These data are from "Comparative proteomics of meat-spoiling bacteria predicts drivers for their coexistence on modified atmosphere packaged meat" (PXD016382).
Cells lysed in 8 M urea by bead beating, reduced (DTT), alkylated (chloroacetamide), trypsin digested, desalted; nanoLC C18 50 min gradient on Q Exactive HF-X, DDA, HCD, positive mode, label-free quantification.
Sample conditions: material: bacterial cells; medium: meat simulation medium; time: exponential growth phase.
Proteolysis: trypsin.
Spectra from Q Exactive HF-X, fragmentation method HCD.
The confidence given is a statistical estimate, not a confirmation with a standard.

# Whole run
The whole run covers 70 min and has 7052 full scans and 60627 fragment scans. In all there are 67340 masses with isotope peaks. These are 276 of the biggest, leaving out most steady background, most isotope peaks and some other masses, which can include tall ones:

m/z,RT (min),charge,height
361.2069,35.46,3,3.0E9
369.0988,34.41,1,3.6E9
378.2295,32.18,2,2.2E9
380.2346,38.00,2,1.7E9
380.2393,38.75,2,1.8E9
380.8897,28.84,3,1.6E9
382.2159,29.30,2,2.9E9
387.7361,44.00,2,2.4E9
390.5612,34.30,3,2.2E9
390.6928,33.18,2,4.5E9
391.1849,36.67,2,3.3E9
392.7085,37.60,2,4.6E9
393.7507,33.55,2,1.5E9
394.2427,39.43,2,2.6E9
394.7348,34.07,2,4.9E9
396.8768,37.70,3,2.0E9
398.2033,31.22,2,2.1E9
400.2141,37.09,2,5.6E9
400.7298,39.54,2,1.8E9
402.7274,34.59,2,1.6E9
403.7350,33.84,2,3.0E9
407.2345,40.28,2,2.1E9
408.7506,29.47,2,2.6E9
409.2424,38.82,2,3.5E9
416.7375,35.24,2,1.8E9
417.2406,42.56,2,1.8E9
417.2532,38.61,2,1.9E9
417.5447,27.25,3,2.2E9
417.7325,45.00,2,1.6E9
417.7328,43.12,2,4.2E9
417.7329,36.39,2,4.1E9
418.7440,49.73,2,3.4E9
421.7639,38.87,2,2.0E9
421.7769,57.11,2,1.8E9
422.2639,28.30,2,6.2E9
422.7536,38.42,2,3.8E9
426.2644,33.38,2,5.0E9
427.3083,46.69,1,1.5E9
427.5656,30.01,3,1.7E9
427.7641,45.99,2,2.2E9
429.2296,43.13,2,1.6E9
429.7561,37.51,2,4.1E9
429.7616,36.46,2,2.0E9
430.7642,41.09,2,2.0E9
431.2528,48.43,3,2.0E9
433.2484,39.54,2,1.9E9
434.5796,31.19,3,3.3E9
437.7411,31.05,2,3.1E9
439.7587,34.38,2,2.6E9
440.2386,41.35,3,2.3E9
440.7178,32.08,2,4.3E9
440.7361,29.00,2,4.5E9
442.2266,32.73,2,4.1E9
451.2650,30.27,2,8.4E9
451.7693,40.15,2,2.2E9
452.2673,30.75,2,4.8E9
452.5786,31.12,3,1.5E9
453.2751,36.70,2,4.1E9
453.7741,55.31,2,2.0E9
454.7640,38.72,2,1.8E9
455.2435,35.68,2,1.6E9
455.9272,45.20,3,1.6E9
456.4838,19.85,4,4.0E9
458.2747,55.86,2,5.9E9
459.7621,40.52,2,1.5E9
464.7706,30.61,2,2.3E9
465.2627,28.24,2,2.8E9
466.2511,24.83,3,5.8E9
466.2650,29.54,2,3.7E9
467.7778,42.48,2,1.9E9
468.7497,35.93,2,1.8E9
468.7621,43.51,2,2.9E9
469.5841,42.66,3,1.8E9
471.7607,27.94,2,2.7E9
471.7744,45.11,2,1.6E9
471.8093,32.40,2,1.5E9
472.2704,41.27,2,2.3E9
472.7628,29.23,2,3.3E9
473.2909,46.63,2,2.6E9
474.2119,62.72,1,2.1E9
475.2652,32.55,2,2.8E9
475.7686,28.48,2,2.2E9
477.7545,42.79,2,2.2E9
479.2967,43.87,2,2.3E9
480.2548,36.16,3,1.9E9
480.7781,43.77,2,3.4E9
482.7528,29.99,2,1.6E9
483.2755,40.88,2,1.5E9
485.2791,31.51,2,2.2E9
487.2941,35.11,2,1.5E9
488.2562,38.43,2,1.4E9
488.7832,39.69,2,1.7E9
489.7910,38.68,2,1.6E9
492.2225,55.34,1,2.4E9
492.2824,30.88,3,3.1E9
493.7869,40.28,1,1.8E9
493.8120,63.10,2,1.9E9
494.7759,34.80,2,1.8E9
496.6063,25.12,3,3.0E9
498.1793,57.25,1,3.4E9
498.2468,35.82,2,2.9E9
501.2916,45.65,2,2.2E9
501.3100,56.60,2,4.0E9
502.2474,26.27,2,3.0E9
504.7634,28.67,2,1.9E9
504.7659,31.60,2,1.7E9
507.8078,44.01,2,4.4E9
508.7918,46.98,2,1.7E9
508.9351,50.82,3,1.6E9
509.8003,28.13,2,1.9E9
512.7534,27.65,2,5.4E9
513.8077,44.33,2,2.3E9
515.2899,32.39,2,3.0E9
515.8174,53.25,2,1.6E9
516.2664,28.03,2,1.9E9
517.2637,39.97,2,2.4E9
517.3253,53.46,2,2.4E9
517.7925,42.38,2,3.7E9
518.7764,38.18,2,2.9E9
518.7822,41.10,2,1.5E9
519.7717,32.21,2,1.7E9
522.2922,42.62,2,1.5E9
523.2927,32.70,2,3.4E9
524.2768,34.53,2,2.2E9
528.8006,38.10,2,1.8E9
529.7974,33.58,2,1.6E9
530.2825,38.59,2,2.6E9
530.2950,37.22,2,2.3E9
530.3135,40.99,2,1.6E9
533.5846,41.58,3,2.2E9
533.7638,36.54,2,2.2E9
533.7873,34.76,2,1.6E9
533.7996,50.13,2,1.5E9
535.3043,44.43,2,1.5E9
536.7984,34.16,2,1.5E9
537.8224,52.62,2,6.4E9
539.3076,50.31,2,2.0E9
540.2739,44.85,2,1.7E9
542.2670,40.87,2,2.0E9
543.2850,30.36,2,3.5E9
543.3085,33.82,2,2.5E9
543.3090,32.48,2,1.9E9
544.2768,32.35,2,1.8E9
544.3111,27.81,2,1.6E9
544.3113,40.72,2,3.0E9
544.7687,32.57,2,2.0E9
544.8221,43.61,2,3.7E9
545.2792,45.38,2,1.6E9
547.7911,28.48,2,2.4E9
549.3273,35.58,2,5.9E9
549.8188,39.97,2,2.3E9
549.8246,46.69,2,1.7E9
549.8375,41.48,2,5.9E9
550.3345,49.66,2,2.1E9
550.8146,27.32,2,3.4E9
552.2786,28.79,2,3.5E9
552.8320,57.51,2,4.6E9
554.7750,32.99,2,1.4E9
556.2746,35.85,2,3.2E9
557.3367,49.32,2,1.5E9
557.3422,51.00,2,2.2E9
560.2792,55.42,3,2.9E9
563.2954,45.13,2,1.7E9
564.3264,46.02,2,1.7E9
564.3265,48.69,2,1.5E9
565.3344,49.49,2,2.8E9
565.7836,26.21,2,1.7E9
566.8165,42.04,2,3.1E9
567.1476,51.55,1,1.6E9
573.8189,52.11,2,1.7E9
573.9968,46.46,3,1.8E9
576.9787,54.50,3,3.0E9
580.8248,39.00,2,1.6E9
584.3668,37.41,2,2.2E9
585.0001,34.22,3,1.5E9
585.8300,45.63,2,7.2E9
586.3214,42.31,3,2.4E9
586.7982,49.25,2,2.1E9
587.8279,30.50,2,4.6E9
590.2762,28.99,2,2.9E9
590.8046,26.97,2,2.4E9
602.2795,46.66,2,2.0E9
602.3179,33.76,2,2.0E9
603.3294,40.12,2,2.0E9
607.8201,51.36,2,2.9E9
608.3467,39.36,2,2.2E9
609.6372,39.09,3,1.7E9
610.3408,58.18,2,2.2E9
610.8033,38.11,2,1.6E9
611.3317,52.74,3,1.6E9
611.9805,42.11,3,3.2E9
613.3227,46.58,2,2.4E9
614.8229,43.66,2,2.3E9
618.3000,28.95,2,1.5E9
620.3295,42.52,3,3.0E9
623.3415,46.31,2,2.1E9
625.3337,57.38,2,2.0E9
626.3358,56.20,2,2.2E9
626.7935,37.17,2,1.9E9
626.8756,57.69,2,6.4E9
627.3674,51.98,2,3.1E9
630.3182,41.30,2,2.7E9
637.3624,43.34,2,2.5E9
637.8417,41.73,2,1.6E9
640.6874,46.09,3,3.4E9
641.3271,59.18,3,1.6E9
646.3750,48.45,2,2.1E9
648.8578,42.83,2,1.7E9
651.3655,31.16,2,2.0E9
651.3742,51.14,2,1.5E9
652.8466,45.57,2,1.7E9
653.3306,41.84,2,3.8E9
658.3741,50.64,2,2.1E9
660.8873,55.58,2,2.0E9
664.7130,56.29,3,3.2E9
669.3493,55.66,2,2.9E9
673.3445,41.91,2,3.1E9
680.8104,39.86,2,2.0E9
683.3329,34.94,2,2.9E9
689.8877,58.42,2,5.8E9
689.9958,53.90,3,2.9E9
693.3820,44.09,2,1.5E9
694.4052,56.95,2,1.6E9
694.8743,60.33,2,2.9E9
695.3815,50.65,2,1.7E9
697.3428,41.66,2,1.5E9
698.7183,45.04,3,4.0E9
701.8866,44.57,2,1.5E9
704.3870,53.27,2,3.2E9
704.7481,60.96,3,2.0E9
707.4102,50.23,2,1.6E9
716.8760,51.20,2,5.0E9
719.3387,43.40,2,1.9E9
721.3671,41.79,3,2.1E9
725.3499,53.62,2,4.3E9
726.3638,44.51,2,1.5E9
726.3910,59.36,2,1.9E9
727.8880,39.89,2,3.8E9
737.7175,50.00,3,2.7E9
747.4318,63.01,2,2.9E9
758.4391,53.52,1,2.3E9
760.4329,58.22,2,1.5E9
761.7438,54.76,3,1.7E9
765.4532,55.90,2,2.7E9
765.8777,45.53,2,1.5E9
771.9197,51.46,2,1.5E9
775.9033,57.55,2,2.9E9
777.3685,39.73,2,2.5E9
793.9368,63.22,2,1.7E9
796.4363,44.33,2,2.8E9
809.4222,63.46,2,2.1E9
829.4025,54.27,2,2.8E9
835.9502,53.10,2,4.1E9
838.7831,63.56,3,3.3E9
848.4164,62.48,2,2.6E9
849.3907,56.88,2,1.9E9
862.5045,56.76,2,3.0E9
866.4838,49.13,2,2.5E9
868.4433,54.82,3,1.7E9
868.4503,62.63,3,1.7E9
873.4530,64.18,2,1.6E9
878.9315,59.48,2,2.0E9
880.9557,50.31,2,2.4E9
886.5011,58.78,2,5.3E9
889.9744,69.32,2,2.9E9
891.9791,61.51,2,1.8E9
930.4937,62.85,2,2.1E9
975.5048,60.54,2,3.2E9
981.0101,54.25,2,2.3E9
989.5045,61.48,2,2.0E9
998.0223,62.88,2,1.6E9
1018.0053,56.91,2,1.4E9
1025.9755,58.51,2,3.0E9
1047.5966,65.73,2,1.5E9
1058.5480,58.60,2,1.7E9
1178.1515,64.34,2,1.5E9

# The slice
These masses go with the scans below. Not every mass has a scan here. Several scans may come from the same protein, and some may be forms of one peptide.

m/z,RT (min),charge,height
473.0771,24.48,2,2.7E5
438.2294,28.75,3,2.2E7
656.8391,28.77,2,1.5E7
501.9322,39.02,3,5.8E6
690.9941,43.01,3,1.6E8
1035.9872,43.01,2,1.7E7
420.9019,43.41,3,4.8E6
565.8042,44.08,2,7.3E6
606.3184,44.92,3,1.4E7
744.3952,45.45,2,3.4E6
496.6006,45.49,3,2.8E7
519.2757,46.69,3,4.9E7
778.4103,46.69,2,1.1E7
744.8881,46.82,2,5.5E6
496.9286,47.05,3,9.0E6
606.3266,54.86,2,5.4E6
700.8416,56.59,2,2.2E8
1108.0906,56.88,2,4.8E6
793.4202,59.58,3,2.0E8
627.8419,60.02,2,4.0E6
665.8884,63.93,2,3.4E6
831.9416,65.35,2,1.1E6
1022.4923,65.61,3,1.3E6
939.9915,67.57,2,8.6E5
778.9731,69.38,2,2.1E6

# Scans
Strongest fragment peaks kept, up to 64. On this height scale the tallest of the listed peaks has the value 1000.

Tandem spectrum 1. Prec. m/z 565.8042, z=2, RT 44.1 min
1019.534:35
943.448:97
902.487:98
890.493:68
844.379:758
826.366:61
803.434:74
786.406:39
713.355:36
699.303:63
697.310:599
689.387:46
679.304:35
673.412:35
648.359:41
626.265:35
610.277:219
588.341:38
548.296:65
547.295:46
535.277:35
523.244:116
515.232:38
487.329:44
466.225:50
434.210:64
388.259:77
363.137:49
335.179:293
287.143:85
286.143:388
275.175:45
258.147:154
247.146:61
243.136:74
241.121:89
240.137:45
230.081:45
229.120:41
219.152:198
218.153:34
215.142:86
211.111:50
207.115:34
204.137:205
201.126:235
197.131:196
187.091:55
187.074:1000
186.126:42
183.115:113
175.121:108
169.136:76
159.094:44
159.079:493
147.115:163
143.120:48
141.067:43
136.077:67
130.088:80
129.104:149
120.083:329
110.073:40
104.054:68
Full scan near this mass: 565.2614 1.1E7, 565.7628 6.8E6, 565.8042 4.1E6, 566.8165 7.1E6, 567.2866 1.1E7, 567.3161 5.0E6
Assigned peaks: 129.104 y1-H2O+ | 130.088 y1-NH3+ | 147.115 y1+ | 159.094 immonium W | 201.126 a2+ | 211.111 b2-H2O+ | 229.120 b2+ | 258.147 a3+ | 275.175 y2+ | 286.143 b3+ | 388.259 y3+ | 487.329 y4+ | 626.265 b6-H2O+ | 673.412 y5+ | 902.487 y8+
First choice: EVGGDWVIQK
Conf.: confident, 99%
Lower-ranked matches: -

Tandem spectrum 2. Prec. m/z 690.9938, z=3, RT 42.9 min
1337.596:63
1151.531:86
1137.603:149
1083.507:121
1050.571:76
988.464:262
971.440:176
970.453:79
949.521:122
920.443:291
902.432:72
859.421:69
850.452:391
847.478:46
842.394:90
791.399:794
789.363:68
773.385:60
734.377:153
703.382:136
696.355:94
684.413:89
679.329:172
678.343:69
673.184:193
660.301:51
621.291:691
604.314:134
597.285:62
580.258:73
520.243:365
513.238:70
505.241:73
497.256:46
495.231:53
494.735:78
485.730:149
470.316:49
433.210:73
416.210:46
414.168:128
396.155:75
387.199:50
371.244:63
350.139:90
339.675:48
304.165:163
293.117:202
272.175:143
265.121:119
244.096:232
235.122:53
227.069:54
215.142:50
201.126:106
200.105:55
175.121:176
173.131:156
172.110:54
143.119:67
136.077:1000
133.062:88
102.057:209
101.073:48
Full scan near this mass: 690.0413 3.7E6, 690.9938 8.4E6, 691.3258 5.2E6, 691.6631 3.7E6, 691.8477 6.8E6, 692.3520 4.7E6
Assigned peaks: 101.073 a1+ | 102.057 immonium E | 136.077 immonium Y | 172.110 a2+ | 175.121 y1+ | 200.105 b2+ | 215.142 internal-LT | 235.122 internal-PH | 265.121 internal-YE-CO | 293.117 internal-YE | 304.165 y2+ | 339.675 b6-H2O++ | 350.139 internal-YEG | 387.199 y7-H2O++ | 416.210 b4-H2O+ | 433.210 y3+ | 485.730 b8-H2O++ | 494.735 b8++ | 497.256 internal-PHYV | 520.243 y4+ | 580.258 b5-NH3+ | 597.285 b5+ | 621.291 y5+ | 660.301 b11-H2O++ | 678.343 b6-H2O+ | 679.329 b6-NH3+ | 696.355 b6+ | 734.377 y6+ | 773.385 y7-H2O+ | 789.363 internal-PHYVYE | 791.399 y7+ | 842.394 b7-NH3+ | 859.421 b7+ | 902.432 y8-H2O+ | 920.443 y8+ | 970.453 b8-H2O+ | 971.440 b8-NH3+ | 988.464 b8+ | 1083.507 y9+ | 1151.531 b9+ | 1337.596 b11+
First choice: QAPHYVYEYEGLTSEER
Conf.: confident, 99%
Lower-ranked matches: -
Probably mixed in: DQSTVFVVENSR [z=2] - 244.096 b2+ | 505.241 y4+ | 604.314 y5+ | 703.382 y6+ | 850.452 y7+ | 949.521 y8+ | 1050.571 y9+ | 1137.603 y10+

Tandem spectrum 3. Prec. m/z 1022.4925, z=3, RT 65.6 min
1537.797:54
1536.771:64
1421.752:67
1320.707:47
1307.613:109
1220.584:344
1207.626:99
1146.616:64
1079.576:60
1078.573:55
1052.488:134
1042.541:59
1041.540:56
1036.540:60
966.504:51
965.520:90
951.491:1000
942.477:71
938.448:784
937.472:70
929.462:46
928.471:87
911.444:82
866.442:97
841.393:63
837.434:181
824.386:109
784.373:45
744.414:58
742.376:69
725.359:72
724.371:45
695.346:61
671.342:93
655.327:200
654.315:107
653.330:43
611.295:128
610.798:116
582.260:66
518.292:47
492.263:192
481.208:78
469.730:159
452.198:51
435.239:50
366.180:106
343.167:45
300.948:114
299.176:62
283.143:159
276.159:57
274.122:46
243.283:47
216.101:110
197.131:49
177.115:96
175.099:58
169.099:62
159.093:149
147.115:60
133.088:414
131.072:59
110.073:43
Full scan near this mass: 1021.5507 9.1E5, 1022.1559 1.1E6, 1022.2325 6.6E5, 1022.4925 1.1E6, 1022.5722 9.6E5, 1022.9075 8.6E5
Assigned peaks: 159.093 immonium W | 169.099 internal-PA | 216.101 b2+ | 283.143 internal-PAN | 299.176 internal-NLA | 343.167 internal-LDN | 435.239 y3+ | 469.730 y8++ | 492.263 y4+ | 610.798 y11++ | 611.295 y11++ isotope | 653.330 b6-H2O+ | 654.315 y12++ | 655.327 y5+ | 671.342 b6+ | 724.371 b7-H2O+ | 725.359 b7-NH3+ | 742.376 b7+ | 784.373 y6+ | 841.393 y7+ | 911.444 b8-NH3+ | 928.471 b8+ | 938.448 y8+ | 1041.540 b9+ | 1042.541 b9+ isotope | 1052.488 y9+ | 1220.584 y11+ | 1307.613 y12+
First choice: SQLDNLAWLGLDWDESPANPGEYGPYR selected as M+2
Conf.: confident, 99%
Lower-ranked matches: -

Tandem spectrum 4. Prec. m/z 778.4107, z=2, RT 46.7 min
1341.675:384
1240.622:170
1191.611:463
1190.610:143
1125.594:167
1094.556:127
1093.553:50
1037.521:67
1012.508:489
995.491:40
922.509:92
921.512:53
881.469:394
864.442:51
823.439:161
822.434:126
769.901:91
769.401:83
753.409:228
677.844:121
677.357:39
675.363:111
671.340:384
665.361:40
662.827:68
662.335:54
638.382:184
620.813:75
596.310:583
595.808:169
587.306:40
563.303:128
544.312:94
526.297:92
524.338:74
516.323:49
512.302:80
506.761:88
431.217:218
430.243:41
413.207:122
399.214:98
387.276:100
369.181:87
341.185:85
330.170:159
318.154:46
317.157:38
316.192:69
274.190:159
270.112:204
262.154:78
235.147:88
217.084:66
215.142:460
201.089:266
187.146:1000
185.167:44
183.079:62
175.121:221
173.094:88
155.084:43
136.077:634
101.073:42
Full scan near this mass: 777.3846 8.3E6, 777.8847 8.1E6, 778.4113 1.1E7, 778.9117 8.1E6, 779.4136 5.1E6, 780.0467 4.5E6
Assigned peaks: 101.073 immonium Q | 175.121 y1+ | 187.146 a2+ | 215.142 b2+ | 217.084 internal-TD | 274.190 y2+ | 316.192 b3+ | 330.170 internal-ITD | 387.276 y3+ | 413.207 b4-H2O+ | 431.217 b4+ | 506.761 y8++ | 524.338 y4+ | 526.297 b5-H2O+ | 563.303 y9++ | 620.813 y10++ | 638.382 y5+ | 662.335 y11-H2O++ | 662.827 y11-NH3++ | 671.340 y11++ | 753.409 y6+ | 769.401 precursor-H2O++ | 769.901 precursor-NH3++ | 864.442 y7-NH3+ | 881.469 y7+ | 995.491 y8-NH3+ | 1012.508 y8+ | 1125.594 y9+ | 1240.622 y10+ | 1341.675 y11+
First choice: TITDLMQDNHIVR
Conf.: confident, 99%
Lower-ranked matches: -

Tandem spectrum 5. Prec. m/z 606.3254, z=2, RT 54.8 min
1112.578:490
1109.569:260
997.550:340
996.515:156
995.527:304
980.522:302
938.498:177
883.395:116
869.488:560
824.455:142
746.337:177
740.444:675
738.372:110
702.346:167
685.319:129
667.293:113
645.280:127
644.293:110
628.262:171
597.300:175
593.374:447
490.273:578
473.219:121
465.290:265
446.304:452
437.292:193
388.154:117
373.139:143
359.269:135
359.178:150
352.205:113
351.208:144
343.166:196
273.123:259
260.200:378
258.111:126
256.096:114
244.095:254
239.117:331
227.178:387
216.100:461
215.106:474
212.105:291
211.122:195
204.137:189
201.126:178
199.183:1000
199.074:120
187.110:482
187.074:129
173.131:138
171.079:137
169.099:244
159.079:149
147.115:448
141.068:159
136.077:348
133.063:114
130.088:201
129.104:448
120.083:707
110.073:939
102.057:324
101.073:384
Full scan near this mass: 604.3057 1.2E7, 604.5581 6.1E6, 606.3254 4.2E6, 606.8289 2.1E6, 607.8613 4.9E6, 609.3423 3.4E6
Assigned peaks: 101.073 immonium Q | 102.057 immonium E | 120.083 immonium F | 129.104 y1-H2O+ | 130.088 y1-NH3+ | 147.115 y1+ | 187.110 a2+ | 215.106 b2+ | 260.200 y2+ | 343.166 b3+ | 359.269 y3+ | 373.139 internal-DQE | 446.304 y4+ | 490.273 y8-H2O++ | 593.374 y5+ | 740.444 y6+ | 869.488 y7+ | 980.522 y8-NH3+ | 997.550 y8+ | 1112.578 y9+
First choice: VDQEFFSVLK
Conf.: confident, 99%
Lower-ranked matches: -

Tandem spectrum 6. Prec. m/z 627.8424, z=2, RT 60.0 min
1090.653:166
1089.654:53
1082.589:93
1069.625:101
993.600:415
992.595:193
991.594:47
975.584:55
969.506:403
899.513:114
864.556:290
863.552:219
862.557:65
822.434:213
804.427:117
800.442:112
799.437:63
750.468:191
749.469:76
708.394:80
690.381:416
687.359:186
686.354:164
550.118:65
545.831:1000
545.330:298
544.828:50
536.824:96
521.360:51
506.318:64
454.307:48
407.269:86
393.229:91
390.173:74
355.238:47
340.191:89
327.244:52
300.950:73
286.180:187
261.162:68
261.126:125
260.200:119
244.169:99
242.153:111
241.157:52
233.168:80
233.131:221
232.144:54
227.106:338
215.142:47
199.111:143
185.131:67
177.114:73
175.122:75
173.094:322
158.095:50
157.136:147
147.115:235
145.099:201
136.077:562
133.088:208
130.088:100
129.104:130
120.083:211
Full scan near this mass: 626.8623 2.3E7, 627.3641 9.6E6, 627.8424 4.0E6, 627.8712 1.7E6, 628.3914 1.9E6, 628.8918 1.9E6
Assigned peaks: 120.083 immonium F | 145.099 a2+ | 158.095 y1-NH3+ | 173.094 b2+ | 175.122 y1+ | 286.180 b3+ | 393.229 y3+ | 506.318 y4+ | 708.394 y5+ | 822.434 y6+ | 969.506 y7+ | 1082.589 y8+
First choice: TAIFNW[+15.9949]LFAR
Conf.: probable, 90%
Lower-ranked matches: -

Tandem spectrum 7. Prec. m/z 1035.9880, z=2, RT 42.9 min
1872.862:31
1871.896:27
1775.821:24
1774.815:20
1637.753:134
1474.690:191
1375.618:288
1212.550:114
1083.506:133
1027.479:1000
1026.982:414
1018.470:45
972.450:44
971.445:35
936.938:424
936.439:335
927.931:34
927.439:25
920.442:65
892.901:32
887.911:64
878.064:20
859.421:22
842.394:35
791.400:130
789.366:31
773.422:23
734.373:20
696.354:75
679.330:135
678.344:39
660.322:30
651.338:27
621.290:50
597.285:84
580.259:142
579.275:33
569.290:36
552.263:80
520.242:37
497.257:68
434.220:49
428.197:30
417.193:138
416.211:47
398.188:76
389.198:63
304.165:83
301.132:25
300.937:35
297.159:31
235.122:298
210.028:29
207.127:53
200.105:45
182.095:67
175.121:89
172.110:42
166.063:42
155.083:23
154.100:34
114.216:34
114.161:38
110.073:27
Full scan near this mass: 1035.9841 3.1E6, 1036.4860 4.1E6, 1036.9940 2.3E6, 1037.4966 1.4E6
Same neutral mass as scan 2, at another charge and at about the same time. Shared peaks include that scan's y1+, y2+, y4+, y5+, y6+, y7+, y8+ and y9+.
Assigned peaks: 110.073 immonium H | 172.110 a2+ | 175.121 y1+ | 182.095 b2-H2O+ | 200.105 b2+ | 207.127 internal-PH-CO | 235.122 internal-PH | 297.159 b3+ | 301.132 internal-HY | 304.165 y2+ | 398.188 internal-PHY | 416.211 b4-H2O+ | 417.193 b4-NH3+ | 434.220 b4+ | 497.257 internal-PHYV | 520.242 y4+ | 569.290 a5+ | 579.275 b5-H2O+ | 580.259 b5-NH3+ | 597.285 b5+ | 621.290 y5+ | 660.322 internal-PHYVY | 678.344 b6-H2O+ | 679.330 b6-NH3+ | 696.354 b6+ | 734.373 y6+ | 789.366 internal-PHYVYE | 791.400 y7+ | 842.394 b7-NH3+ | 859.421 b7+ | 887.911 y14++ | 920.442 y8+ | 927.439 y15-H2O++ | 927.931 y15-NH3++ | 936.439 y15++ | 936.938 y15++ isotope | 971.445 b8-NH3+ | 1026.982 precursor-H2O++ | 1027.479 precursor-NH3++ | 1083.506 y9+ | 1212.550 y10+ | 1375.618 y11+ | 1474.690 y12+ | 1637.753 y13+ | 1774.815 y14+ | 1775.821 y14+ isotope
First choice: QAPHYVYEYEGLTSEER
Conf.: confident, 99%
Lower-ranked matches: -

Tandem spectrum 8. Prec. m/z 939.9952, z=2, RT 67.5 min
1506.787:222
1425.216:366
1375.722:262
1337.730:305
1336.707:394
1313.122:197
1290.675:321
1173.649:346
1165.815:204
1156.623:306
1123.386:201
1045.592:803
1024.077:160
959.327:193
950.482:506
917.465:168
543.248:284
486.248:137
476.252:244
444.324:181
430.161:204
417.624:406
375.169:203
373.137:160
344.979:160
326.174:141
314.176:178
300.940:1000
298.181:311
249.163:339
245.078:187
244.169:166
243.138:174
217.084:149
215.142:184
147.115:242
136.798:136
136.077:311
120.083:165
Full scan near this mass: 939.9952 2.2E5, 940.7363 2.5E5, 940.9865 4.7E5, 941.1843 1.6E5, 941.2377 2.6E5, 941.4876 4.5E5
Assigned peaks: 120.083 immonium F | 136.077 immonium Y | 147.115 y1+ | 217.084 a2+ | 245.078 b2+ | 373.137 b3+ | 430.161 b4+ | 444.324 y4+ | 543.248 b5+ | 1045.592 y9+ | 1156.623 y10-NH3+ | 1173.649 y10+ | 1336.707 y11+
First choice: N[+0.9840]EQGLYQPFIDELLAK
Conf.: confident, 98%
Lower-ranked matches: -

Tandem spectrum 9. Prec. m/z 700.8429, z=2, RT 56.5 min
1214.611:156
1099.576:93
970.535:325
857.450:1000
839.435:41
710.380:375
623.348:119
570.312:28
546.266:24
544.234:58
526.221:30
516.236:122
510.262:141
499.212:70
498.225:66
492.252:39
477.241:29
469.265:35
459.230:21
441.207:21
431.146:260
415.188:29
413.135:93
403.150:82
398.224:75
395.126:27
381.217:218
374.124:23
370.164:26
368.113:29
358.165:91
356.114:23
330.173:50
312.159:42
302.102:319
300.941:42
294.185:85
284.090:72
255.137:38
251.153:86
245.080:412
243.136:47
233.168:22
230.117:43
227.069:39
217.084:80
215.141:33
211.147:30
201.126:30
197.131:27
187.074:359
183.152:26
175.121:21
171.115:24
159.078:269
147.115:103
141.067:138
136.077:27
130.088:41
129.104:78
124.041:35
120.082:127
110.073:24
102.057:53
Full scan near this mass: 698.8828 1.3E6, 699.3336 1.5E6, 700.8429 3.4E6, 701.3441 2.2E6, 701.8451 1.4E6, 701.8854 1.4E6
Assigned peaks: 102.057 immonium E | 120.082 immonium F | 129.104 y1-H2O+ | 130.088 y1-NH3+ | 147.115 y1+ | 159.078 a2+ | 187.074 b2+ | 201.126 internal-SL | 215.141 internal-EI-CO | 217.084 internal-ES | 227.069 internal-ED-H2O | 243.136 internal-EI | 245.080 internal-ED | 284.090 b3-H2O+ | 294.185 y2+ | 302.102 b3+ | 356.114 internal-EDE-H2O | 358.165 internal-DEI | 374.124 internal-EDE | 381.217 y3+ | 403.150 a4+ | 413.135 b4-H2O+ | 431.146 b4+ | 477.241 internal-EIFS | 492.252 y4-H2O+ | 510.262 y4+ | 516.236 a5+ | 526.221 b5-H2O+ | 544.234 b5+ | 623.348 y5+ | 710.380 y6+ | 839.435 y7-H2O+ | 857.450 y7+ | 970.535 y8+ | 1099.576 y9+ | 1214.611 y10+
First choice: GEDEIFSLESFK
Conf.: confident, 99%
Lower-ranked matches: -

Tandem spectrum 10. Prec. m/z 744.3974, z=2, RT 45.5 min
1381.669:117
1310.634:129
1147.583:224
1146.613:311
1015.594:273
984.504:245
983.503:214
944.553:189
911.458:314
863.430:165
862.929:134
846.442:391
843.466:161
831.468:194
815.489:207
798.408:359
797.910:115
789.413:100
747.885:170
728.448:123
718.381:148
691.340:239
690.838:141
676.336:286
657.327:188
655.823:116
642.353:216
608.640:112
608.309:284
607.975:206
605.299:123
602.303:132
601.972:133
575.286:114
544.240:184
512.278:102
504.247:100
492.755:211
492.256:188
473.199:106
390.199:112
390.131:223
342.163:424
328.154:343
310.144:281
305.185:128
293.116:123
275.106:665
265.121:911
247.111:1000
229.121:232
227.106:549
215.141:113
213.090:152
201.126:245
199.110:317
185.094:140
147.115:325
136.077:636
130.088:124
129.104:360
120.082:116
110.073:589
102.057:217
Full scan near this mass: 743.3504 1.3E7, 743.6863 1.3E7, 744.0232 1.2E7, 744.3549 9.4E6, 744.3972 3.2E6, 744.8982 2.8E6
Assigned peaks: 102.057 immonium E | 110.073 immonium H | 120.082 immonium F | 129.104 y1-H2O+ | 130.088 y1-NH3+ | 147.115 y1+ | 305.185 y3+ | 342.163 b3+ | 473.199 b4+ | 544.240 b5+ | 605.299 y6+ | 642.353 y12++ | 657.327 b6+ | 718.381 y7+ | 831.468 y8+ | 944.553 y9+ | 1015.594 y10+
First choice: FGHMALIINGETGK
Conf.: confident, 99%
Lower-ranked matches: -
Probably mixed in: EYDPETLAYYHGITANNEK [z=3] - 293.116 b2+ | 504.247 y4+ | 575.286 y5+ | 676.336 y6+ | 846.442 y8+ | 983.503 y9+

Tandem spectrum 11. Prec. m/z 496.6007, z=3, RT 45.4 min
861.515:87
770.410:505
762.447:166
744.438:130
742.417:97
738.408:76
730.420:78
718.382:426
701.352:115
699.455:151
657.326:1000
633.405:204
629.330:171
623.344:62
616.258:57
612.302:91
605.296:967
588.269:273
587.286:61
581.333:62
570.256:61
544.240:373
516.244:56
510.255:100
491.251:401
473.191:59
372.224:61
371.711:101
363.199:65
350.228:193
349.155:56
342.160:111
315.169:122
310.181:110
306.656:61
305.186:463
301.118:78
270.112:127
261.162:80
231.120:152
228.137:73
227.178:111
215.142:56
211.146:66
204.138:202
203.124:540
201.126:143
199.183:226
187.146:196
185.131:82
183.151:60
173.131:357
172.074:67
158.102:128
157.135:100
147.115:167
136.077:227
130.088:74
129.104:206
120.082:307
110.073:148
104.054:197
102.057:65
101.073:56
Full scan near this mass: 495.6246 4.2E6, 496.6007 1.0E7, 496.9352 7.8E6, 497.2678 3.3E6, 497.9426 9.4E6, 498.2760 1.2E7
The same neutral mass as scan 10, at another charge and at about the same time. Shared peaks include scan 10's b3+, b5+, b6+, y1+, y3+, y6+ and y7+.
Assigned peaks: 102.057 immonium E | 104.054 immonium M | 110.073 immonium H | 120.082 immonium F | 129.104 y1-H2O+ | 130.088 y1-NH3+ | 147.115 y1+ | 157.135 internal-AL-CO | 172.074 internal-NG | 185.131 internal-AL | 199.183 internal-LI-CO | 204.138 y2+ | 227.178 internal-LI | 228.137 internal-IN | 301.118 internal-NGE | 305.186 y3+ | 342.160 b3+ | 491.251 y5+ | 516.244 a5+ | 544.240 b5+ | 587.286 y6-H2O+ | 588.269 y6-NH3+ | 605.296 y6+ | 629.330 a6+ | 657.326 b6+ | 701.352 y7-NH3+ | 718.382 y7+ | 742.417 a7+ | 770.410 b7+
First choice: FGHMALIINGETGK
Conf.: confident, 99%
Lower-ranked matches: -

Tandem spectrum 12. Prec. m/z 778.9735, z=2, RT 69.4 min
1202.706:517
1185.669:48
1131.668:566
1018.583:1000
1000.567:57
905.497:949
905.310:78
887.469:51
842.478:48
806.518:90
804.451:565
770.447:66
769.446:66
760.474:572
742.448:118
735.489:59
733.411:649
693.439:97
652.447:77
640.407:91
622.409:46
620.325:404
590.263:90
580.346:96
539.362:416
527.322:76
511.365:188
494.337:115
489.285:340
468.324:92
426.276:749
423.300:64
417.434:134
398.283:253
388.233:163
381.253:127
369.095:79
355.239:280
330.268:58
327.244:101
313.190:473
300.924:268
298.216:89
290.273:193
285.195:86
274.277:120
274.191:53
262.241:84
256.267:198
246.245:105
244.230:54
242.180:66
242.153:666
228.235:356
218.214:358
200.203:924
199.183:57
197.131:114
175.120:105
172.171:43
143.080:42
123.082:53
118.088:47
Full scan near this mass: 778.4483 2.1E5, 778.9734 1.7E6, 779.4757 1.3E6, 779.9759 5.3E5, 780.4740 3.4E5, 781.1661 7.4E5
Assigned peaks: 175.120 y1+ | 242.153 b3+ | 274.191 y2+ | 298.216 internal-ALI | 327.244 a4+ | 355.239 b4+ | 388.233 y3+ | 398.283 a5+ | 426.276 b5+ | 489.285 y4+ | 511.365 a6+ | 539.362 b6+ | 620.325 y5+ | 652.447 b7+ | 733.411 y6+ | 735.489 b8-H2O+ | 804.451 y7+ | 806.518 b9-H2O+ | 905.497 y8+ | 1000.567 y9-H2O+ | 1018.583 y9+ | 1131.668 y10+ | 1185.669 y11-NH3+ | 1202.706 y11+
First choice: GALIAILTAIMTNVR
Conf.: confident, 99%
Lower-ranked matches: -

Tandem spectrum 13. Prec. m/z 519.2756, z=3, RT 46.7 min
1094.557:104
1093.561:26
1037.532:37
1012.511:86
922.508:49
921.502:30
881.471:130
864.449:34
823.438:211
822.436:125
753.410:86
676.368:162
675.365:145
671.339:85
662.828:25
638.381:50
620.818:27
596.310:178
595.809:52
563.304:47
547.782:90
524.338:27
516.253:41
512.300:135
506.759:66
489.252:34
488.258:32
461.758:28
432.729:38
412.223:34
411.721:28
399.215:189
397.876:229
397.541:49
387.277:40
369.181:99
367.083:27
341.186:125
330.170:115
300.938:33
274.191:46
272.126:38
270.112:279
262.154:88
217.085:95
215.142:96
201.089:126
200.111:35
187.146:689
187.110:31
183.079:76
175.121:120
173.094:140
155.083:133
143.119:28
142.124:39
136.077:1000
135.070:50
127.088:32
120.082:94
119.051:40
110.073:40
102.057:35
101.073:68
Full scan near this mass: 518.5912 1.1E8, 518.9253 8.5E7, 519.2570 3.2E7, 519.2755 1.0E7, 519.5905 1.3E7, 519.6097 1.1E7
The same neutral mass as scan 4, in a different charge state and at about the same time. The peaks in common include that scan's y5+, y6+, y7+, y8+, y8++, y9++, y10++ and y11++.
Assigned peaks: 101.073 immonium Q | 110.073 immonium H | 175.121 y1+ | 187.146 a2+ | 215.142 b2+ | 274.191 y2+ | 330.170 internal-ITD | 387.277 y3+ | 432.729 y7-NH3++ | 506.759 y8++ | 524.338 y4+ | 563.304 y9++ | 620.818 y10++ | 638.381 y5+ | 662.828 y11-NH3++ | 671.339 y11++ | 753.410 y6+ | 864.449 y7-NH3+ | 881.471 y7+ | 1012.511 y8+
First choice: TITDLMQDNHIVR
Conf.: confident, 99%
Lower-ranked matches: -

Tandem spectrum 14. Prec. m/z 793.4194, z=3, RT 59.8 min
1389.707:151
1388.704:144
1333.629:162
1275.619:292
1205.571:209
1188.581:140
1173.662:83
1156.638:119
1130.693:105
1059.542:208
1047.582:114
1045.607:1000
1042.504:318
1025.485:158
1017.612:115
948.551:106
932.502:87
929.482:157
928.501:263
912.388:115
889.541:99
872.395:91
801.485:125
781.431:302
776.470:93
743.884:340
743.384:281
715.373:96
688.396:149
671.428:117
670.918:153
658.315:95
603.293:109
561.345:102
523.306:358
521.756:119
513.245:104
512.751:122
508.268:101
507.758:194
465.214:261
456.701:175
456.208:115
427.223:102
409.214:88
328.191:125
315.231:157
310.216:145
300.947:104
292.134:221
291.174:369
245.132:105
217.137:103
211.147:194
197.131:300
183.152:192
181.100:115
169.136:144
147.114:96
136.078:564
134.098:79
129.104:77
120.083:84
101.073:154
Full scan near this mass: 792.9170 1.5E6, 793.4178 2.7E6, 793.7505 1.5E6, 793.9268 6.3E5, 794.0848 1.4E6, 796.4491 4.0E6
Against scan 8, this peptide measures about 499.26 Da heavier. Recurring here: scan 8's y1+, y9+ and y10+. Moved by the same mass: that scan's b3+ to 872.395 (b7+ here), b5+ to 1042.504 (b9+ here).
Assigned peaks: 101.073 a1+ | 120.083 immonium F | 129.104 y1-H2O+ | 136.078 immonium Y | 147.114 y1+ | 217.137 internal-PF-CO | 245.132 internal-PF | 292.134 internal-YQ | 456.208 b8-H2O++ | 456.701 b8-NH3++ | 465.214 b8++ | 512.751 b9-H2O++ | 513.245 b9-NH3++ | 521.756 b9++ | 523.306 y9++ | 603.293 b10++ | 658.315 b11-H2O++ | 688.396 y6+ | 715.373 internal-PFIDEL | 801.485 y7+ | 872.395 b7+ | 912.388 b8-NH3+ | 948.551 y8+ | 1025.485 b9-NH3+ | 1042.504 b9+ | 1045.607 y9+ | 1156.638 y10-NH3+ | 1173.662 y10+ | 1205.571 b10+ | 1333.629 b11+
First choice: QSERNEQGLYQPFIDELLAK
Conf.: probable, 90%
Lower-ranked matches: -
Probably mixed in: VPLSEMFGYATTLR [z=2] - 197.131 b2+ | 310.216 b3+ | 561.345 y5+ | 781.431 y7+ | 928.501 y8+ | 1059.542 y9+ | 1188.581 y10+ | 1275.619 y11+ | 1388.704 y12+

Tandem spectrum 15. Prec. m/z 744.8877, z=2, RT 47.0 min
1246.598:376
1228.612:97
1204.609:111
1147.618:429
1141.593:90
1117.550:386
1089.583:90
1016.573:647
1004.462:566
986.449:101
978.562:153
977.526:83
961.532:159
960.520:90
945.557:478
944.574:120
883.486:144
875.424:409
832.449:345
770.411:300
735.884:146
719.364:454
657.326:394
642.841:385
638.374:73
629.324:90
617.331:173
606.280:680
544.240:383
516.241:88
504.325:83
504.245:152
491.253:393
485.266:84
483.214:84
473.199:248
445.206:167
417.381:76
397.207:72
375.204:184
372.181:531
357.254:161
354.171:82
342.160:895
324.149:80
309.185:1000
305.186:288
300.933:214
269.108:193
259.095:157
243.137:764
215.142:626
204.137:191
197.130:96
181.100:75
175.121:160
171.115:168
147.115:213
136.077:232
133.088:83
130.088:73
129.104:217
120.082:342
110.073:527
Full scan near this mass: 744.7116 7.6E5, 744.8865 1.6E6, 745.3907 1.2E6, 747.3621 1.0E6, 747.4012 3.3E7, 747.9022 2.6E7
Relative to scan 11, the neutral mass is about 0.98 Da heavier. Recurring here: scan 11's b3+, b5+, b6+, b7+, y1+, y2+, y3+ and y5+. Moved by the same mass: scan 11's y6+ to 606.280, y7+ to 719.364.
Assigned peaks: 110.073 immonium H | 120.082 immonium F | 129.104 y1-H2O+ | 130.088 y1-NH3+ | 147.115 y1+ | 204.137 y2+ | 269.108 internal-HM | 305.186 y3+ | 324.149 b3-H2O+ | 342.160 b3+ | 445.206 a4+ | 473.199 b4+ | 491.253 y5+ | 516.241 a5+ | 544.240 b5+ | 606.280 y6+ | 642.841 y12++ | 657.326 b6+ | 719.364 y7+ | 735.884 precursor-H2O++ | 770.411 b7+ | 832.449 y8+ | 1016.573 y10+ | 1147.618 y11+
First choice: FGHMALIIN[+0.9840]GETGK
Conf.: confident, 99%
Lower-ranked matches: -

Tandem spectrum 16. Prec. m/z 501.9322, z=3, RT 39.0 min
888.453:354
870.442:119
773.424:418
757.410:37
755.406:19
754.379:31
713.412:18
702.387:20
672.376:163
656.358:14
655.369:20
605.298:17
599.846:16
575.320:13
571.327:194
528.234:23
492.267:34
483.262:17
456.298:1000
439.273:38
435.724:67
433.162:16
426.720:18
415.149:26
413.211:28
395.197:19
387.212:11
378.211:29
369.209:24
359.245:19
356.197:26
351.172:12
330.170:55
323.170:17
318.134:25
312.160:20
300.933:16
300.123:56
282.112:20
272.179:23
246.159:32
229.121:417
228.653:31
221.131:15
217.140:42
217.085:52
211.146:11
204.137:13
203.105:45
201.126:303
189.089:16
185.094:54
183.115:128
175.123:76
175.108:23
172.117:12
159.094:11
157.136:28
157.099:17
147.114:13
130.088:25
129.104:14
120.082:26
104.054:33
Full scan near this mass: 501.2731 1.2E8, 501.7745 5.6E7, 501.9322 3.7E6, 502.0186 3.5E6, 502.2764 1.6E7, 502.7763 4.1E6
Relative to scan 11, the neutral mass is about 15.99 Da heavier. Recurring here: that scan's y1+, y2+ and y6+.
Assigned peaks: 104.054 immonium M | 120.082 immonium F | 129.104 y1-H2O+ | 130.088 y1-NH3+ | 147.114 y1+ | 204.137 y2+ | 351.172 y7-NH3++ | 605.298 y6+
First choice: FGHM[+15.9949]ALIINGETGK
Conf.: possible, 60%
Lower-ranked matches: -

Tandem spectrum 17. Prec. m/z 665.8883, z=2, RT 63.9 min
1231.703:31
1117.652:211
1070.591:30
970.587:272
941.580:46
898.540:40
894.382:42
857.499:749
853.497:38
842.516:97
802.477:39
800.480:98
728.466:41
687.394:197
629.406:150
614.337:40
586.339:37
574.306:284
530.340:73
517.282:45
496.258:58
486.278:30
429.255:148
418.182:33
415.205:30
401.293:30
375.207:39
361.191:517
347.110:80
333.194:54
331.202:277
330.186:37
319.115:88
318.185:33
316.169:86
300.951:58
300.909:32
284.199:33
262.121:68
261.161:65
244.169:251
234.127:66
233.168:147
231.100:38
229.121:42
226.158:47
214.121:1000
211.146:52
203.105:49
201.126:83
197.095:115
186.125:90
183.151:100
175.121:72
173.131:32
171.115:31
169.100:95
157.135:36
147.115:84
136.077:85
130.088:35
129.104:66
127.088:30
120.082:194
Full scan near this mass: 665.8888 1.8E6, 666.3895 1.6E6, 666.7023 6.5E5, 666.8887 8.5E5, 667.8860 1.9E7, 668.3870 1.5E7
Assigned peaks: 120.082 immonium F | 129.104 y1-H2O+ | 130.088 y1-NH3+ | 147.115 y1+ | 171.115 internal-IG | 186.125 a2+ | 197.095 b2-NH3+ | 214.121 b2+ | 226.158 y2-H2O+ | 233.168 internal-FI-CO | 234.127 internal-NF-CO | 244.169 y2+ | 261.161 internal-FI | 262.121 internal-NF | 284.199 internal-IGL | 318.185 internal-FIG | 331.202 y3+ | 333.194 a3+ | 361.191 b3+ | 375.207 internal-NFI | 429.255 y8++ | 517.282 y4+ | 574.306 y5+ | 687.394 y6+ | 800.480 y7+ | 857.499 y8+ | 970.587 y9+ | 1117.652 y10+ | 1231.703 y11+
First choice: VNFIGLLGWSPK
Conf.: confident, 99%
Lower-ranked matches: -

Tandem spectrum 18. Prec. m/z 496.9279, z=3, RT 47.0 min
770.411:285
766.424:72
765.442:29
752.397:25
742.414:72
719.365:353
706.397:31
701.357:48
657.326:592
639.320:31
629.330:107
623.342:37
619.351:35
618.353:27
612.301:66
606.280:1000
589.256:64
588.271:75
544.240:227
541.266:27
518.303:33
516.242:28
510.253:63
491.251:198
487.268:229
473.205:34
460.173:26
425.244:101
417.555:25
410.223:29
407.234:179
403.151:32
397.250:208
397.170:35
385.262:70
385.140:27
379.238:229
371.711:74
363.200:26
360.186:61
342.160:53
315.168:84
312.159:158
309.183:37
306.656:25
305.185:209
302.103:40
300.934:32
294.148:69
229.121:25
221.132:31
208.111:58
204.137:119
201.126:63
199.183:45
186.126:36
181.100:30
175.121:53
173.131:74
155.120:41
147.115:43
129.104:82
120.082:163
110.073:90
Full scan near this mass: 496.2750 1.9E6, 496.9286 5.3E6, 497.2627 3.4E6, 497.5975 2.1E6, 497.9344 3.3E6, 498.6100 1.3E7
The same neutral mass as scan 15, in a different charge state and at about the same time. The peaks in common include scan 15's b6+, b7+, y1+, y2+, y3+, y5+, y6+ and y7+.
Assigned peaks: 110.073 immonium H | 120.082 immonium F | 129.104 y1-H2O+ | 147.115 y1+ | 186.126 y2-H2O+ | 201.126 internal-IN[+0.9840]-CO | 204.137 y2+ | 229.121 internal-IN[+0.9840] | 302.103 internal-N[+0.9840]GE | 305.185 y3+ | 342.160 b3+ | 360.186 y7++ | 397.170 internal-GHMA | 403.151 internal-N[+0.9840]GET | 473.205 b4+ | 491.251 y5+ | 516.242 a5+ | 544.240 b5+ | 588.271 y6-H2O+ | 589.256 y6-NH3+ | 606.280 y6+ | 629.330 a6+ | 639.320 b6-H2O+ | 657.326 b6+ | 701.357 y7-H2O+ | 719.365 y7+ | 742.414 a7+ | 752.397 b7-H2O+ | 770.411 b7+
First choice: FGHMALIIN[+0.9840]GETGK
Conf.: confident, 99%
Lower-ranked matches: -

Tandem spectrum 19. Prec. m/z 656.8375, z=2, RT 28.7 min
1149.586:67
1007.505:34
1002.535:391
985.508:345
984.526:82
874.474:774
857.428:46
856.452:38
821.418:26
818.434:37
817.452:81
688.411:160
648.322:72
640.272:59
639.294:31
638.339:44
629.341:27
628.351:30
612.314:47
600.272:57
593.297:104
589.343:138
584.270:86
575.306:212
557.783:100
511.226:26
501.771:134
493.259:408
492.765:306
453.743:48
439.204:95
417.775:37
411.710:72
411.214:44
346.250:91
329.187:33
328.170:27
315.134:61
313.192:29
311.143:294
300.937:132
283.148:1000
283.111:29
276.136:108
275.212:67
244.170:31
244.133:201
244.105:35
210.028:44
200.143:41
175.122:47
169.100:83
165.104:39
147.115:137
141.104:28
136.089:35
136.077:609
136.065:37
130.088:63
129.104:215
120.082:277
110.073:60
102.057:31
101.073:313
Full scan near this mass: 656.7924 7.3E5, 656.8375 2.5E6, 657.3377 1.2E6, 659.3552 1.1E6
Assigned peaks: 101.073 immonium Q | 102.057 immonium E | 120.082 immonium F | 129.104 y1-H2O+ | 130.088 y1-NH3+ | 136.077 immonium Y | 147.115 y1+ | 200.143 internal-AK | 275.212 y2+ | 276.136 internal-FQ | 283.148 a2+ | 311.143 b2+ | 315.134 internal-QGE | 329.187 internal-EAK | 346.250 y3+ | 439.204 b3+ | 492.765 y9-H2O++ | 493.259 y9-NH3++ | 501.771 y9++ | 575.306 y10++ | 589.343 y5+ | 648.322 precursor-NH3++ | 688.411 y6+ | 817.452 y7+ | 874.474 y8+ | 984.526 y9-H2O+ | 985.508 y9-NH3+ | 1002.535 y9+
First choice: YFQGEVNEAKK
Conf.: confident, 99%
Lower-ranked matches: -

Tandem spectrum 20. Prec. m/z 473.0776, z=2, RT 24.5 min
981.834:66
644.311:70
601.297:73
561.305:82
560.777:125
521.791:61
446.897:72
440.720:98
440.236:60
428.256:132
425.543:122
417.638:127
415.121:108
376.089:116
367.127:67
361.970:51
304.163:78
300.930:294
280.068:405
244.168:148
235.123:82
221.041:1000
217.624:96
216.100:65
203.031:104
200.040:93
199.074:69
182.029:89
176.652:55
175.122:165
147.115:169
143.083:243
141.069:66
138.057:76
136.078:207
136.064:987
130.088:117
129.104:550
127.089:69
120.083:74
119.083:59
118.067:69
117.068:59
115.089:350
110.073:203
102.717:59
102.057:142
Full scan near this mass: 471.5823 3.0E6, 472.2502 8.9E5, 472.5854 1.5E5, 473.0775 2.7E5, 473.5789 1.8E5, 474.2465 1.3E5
Assigned peaks: -
First choice: unknown

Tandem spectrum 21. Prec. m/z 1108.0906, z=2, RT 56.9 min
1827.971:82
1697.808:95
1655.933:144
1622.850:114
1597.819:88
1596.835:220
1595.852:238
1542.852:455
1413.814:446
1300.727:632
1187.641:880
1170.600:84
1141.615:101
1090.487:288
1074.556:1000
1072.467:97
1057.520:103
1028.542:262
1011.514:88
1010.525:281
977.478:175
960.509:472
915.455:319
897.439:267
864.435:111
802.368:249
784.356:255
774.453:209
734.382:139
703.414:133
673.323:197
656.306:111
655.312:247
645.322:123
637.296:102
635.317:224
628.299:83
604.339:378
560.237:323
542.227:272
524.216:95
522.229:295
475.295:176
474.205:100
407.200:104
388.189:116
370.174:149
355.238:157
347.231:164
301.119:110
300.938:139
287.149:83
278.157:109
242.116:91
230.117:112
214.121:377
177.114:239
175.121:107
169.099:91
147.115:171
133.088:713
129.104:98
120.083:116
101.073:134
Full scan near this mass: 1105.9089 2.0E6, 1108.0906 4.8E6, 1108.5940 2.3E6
Assigned peaks: 101.073 immonium Q | 129.104 y1-H2O+ | 147.115 y1+ | 230.117 internal-TQ | 242.116 b3-H2O+ | 301.119 internal-QGD | 347.231 y3+ | 370.174 b4-H2O+ | 388.189 b4+ | 475.295 y4+ | 542.227 b6-H2O+ | 560.237 b6+ | 604.339 y5+ | 655.312 b7-H2O+ | 673.323 b7+ | 703.414 y6+ | 774.453 y7+ | 784.356 b8-H2O+ | 802.368 b8+ | 897.439 b9-H2O+ | 915.455 b9+ | 960.509 y9+ | 1010.525 b10-H2O+ | 1011.514 b10-NH3+ | 1028.542 b10+ | 1057.520 y10-NH3+ | 1074.556 y10+ | 1141.615 b11+ | 1187.641 y11+ | 1300.727 y12+ | 1413.814 y13+ | 1542.852 y14+ | 1655.933 y15+
First choice: TGTQGDIELLINGEAVEQTVK
Conf.: confident, 99%
Lower-ranked matches: -

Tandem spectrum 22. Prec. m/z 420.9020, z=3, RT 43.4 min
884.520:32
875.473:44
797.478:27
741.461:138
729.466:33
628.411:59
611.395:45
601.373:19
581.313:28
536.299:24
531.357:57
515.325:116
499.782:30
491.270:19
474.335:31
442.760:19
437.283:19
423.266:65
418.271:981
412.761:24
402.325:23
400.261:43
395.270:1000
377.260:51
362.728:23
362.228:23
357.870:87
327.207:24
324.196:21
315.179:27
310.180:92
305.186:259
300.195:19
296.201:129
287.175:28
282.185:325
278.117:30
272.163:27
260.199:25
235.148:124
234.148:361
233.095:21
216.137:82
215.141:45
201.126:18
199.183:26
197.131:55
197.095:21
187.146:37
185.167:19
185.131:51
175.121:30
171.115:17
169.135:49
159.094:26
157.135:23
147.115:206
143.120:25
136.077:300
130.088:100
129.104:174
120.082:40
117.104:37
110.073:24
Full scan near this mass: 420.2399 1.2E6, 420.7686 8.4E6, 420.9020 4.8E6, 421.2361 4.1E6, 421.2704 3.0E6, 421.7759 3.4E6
Assigned peaks: 110.073 immonium H | 129.104 y1-H2O+ | 130.088 y1-NH3+ | 136.077 immonium Y | 147.115 y1+ | 159.094 immonium W | 187.146 y3++ | 235.148 a2+ | 260.199 y2+ | 442.760 y7++ | 474.335 y4+ | 491.270 y8-NH3++ | 499.782 y8++ | 581.313 y9++ | 611.395 y5+ | 797.478 y6+
First choice: VYNSWHTLIK
Conf.: confident, 99%
Lower-ranked matches: -

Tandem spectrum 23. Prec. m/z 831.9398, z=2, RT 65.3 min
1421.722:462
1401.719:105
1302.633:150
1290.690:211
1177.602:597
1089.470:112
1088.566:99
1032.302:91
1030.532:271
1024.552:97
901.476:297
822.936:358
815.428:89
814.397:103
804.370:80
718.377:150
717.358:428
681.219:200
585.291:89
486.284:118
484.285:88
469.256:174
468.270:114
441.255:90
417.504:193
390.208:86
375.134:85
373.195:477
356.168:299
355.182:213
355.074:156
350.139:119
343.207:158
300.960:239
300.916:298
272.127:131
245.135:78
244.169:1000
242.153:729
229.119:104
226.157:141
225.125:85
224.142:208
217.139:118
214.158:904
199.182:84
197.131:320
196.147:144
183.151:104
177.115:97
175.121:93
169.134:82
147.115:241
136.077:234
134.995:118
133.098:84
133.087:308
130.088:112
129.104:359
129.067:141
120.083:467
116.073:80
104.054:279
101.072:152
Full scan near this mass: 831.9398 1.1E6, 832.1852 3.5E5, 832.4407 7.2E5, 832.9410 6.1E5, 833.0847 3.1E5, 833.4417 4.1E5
Assigned peaks: 101.072 a1+ | 104.054 immonium M | 120.083 immonium F | 129.104 y1-H2O+ | 130.088 y1-NH3+ | 147.115 y1+ | 169.134 internal-VP-CO | 197.131 internal-VP | 214.158 a2+ | 217.139 internal-IM-CO | 224.142 b2-H2O+ | 225.125 b2-NH3+ | 226.157 y2-H2O+ | 242.153 b2+ | 244.169 y2+ | 245.135 internal-IM | 355.182 b3-H2O+ | 356.168 b3-NH3+ | 373.195 b3+ | 375.134 internal-GW[+15.9949]D | 390.208 internal-IFE | 468.270 b4-H2O+ | 469.256 b4-NH3+ | 486.284 b4+ | 815.428 b7-H2O+ | 822.936 precursor-H2O++ | 1030.532 y9+ | 1177.602 y10+ | 1290.690 y11+ | 1302.633 b11-H2O+ | 1421.722 y12+
First choice: QIMIFEALGW[+15.9949]DVPK
Conf.: likely, 70%
Lower-ranked matches: -

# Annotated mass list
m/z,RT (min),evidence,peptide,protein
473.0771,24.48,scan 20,unlabelled,-
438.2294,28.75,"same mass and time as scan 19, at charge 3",YFQGEVNEAKK,IMP dehydrogenase (A0AB35FYN1)
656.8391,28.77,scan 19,YFQGEVNEAKK,IMP dehydrogenase (A0AB35FYN1)
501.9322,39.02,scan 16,FGHM[+15.9949]ALIINGETGK (uncertain),"gltX, if the peptide is right"
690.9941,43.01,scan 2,QAPHYVYEYEGLTSEER,gltX
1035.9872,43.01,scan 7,QAPHYVYEYEGLTSEER,gltX
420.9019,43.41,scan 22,VYNSWHTLIK,HTH-type transcriptional regulator SarZ (A0AB35G0I3)
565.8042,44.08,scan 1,EVGGDWVIQK,gltX
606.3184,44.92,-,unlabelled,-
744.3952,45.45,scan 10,FGHMALIINGETGK,gltX
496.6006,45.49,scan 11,FGHMALIINGETGK,gltX
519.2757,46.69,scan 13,TITDLMQDNHIVR,IMP dehydrogenase (A0AB35FYN1)
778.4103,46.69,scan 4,TITDLMQDNHIVR,IMP dehydrogenase (A0AB35FYN1)
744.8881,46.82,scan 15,FGHMALIIN[+0.9840]GETGK,gltX
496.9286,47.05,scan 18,FGHMALIIN[+0.9840]GETGK,gltX
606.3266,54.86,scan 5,VDQEFFSVLK,HTH-type transcriptional regulator SarZ (A0AB35G0I3)
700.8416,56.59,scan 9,GEDEIFSLESFK,gltX
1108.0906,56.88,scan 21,TGTQGDIELLINGEAVEQTVK,DsrE family protein (A0AB35FY48)
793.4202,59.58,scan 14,QSERNEQGLYQPFIDELLAK,a variant or close relative of gltX
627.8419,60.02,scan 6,TAIFNW[+15.9949]LFAR,gltX
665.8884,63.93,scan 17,VNFIGLLGWSPK,gltX
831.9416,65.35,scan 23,QIMIFEALGW[+15.9949]DVPK (uncertain),"gltX, if the peptide is right"
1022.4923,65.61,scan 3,SQLDNLAWLGLDWDESPANPGEYGPYR selected as M+2,gltX
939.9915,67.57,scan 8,N[+0.9840]EQGLYQPFIDELLAK,a variant or close relative of gltX
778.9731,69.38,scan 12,GALIAILTAIMTNVR,IMP dehydrogenase (A0AB35FYN1)

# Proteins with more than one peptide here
- Scans 1, 2, 3, 6, 7, 8, 9, 10, 11, 14, 15, 17 and 18: 9 peptides of Glutamate--tRNA ligase (gltX, A0AB35G0R2) or of its close relatives. Scans 16 and 23 may belong here too.
- Scans 4, 12, 13 and 19: 3 peptides of IMP dehydrogenase (KII88_04460, A0AB35FYN1). These scans cover residues 307-317, 331-345 and 355-367 of its 390 residues.
- Scans 5 and 22: 2 peptides of HTH-type transcriptional regulator SarZ (KII88_07960, A0AB35G0I3). These scans cover residues 24-33 and 125-134 of its 159 residues.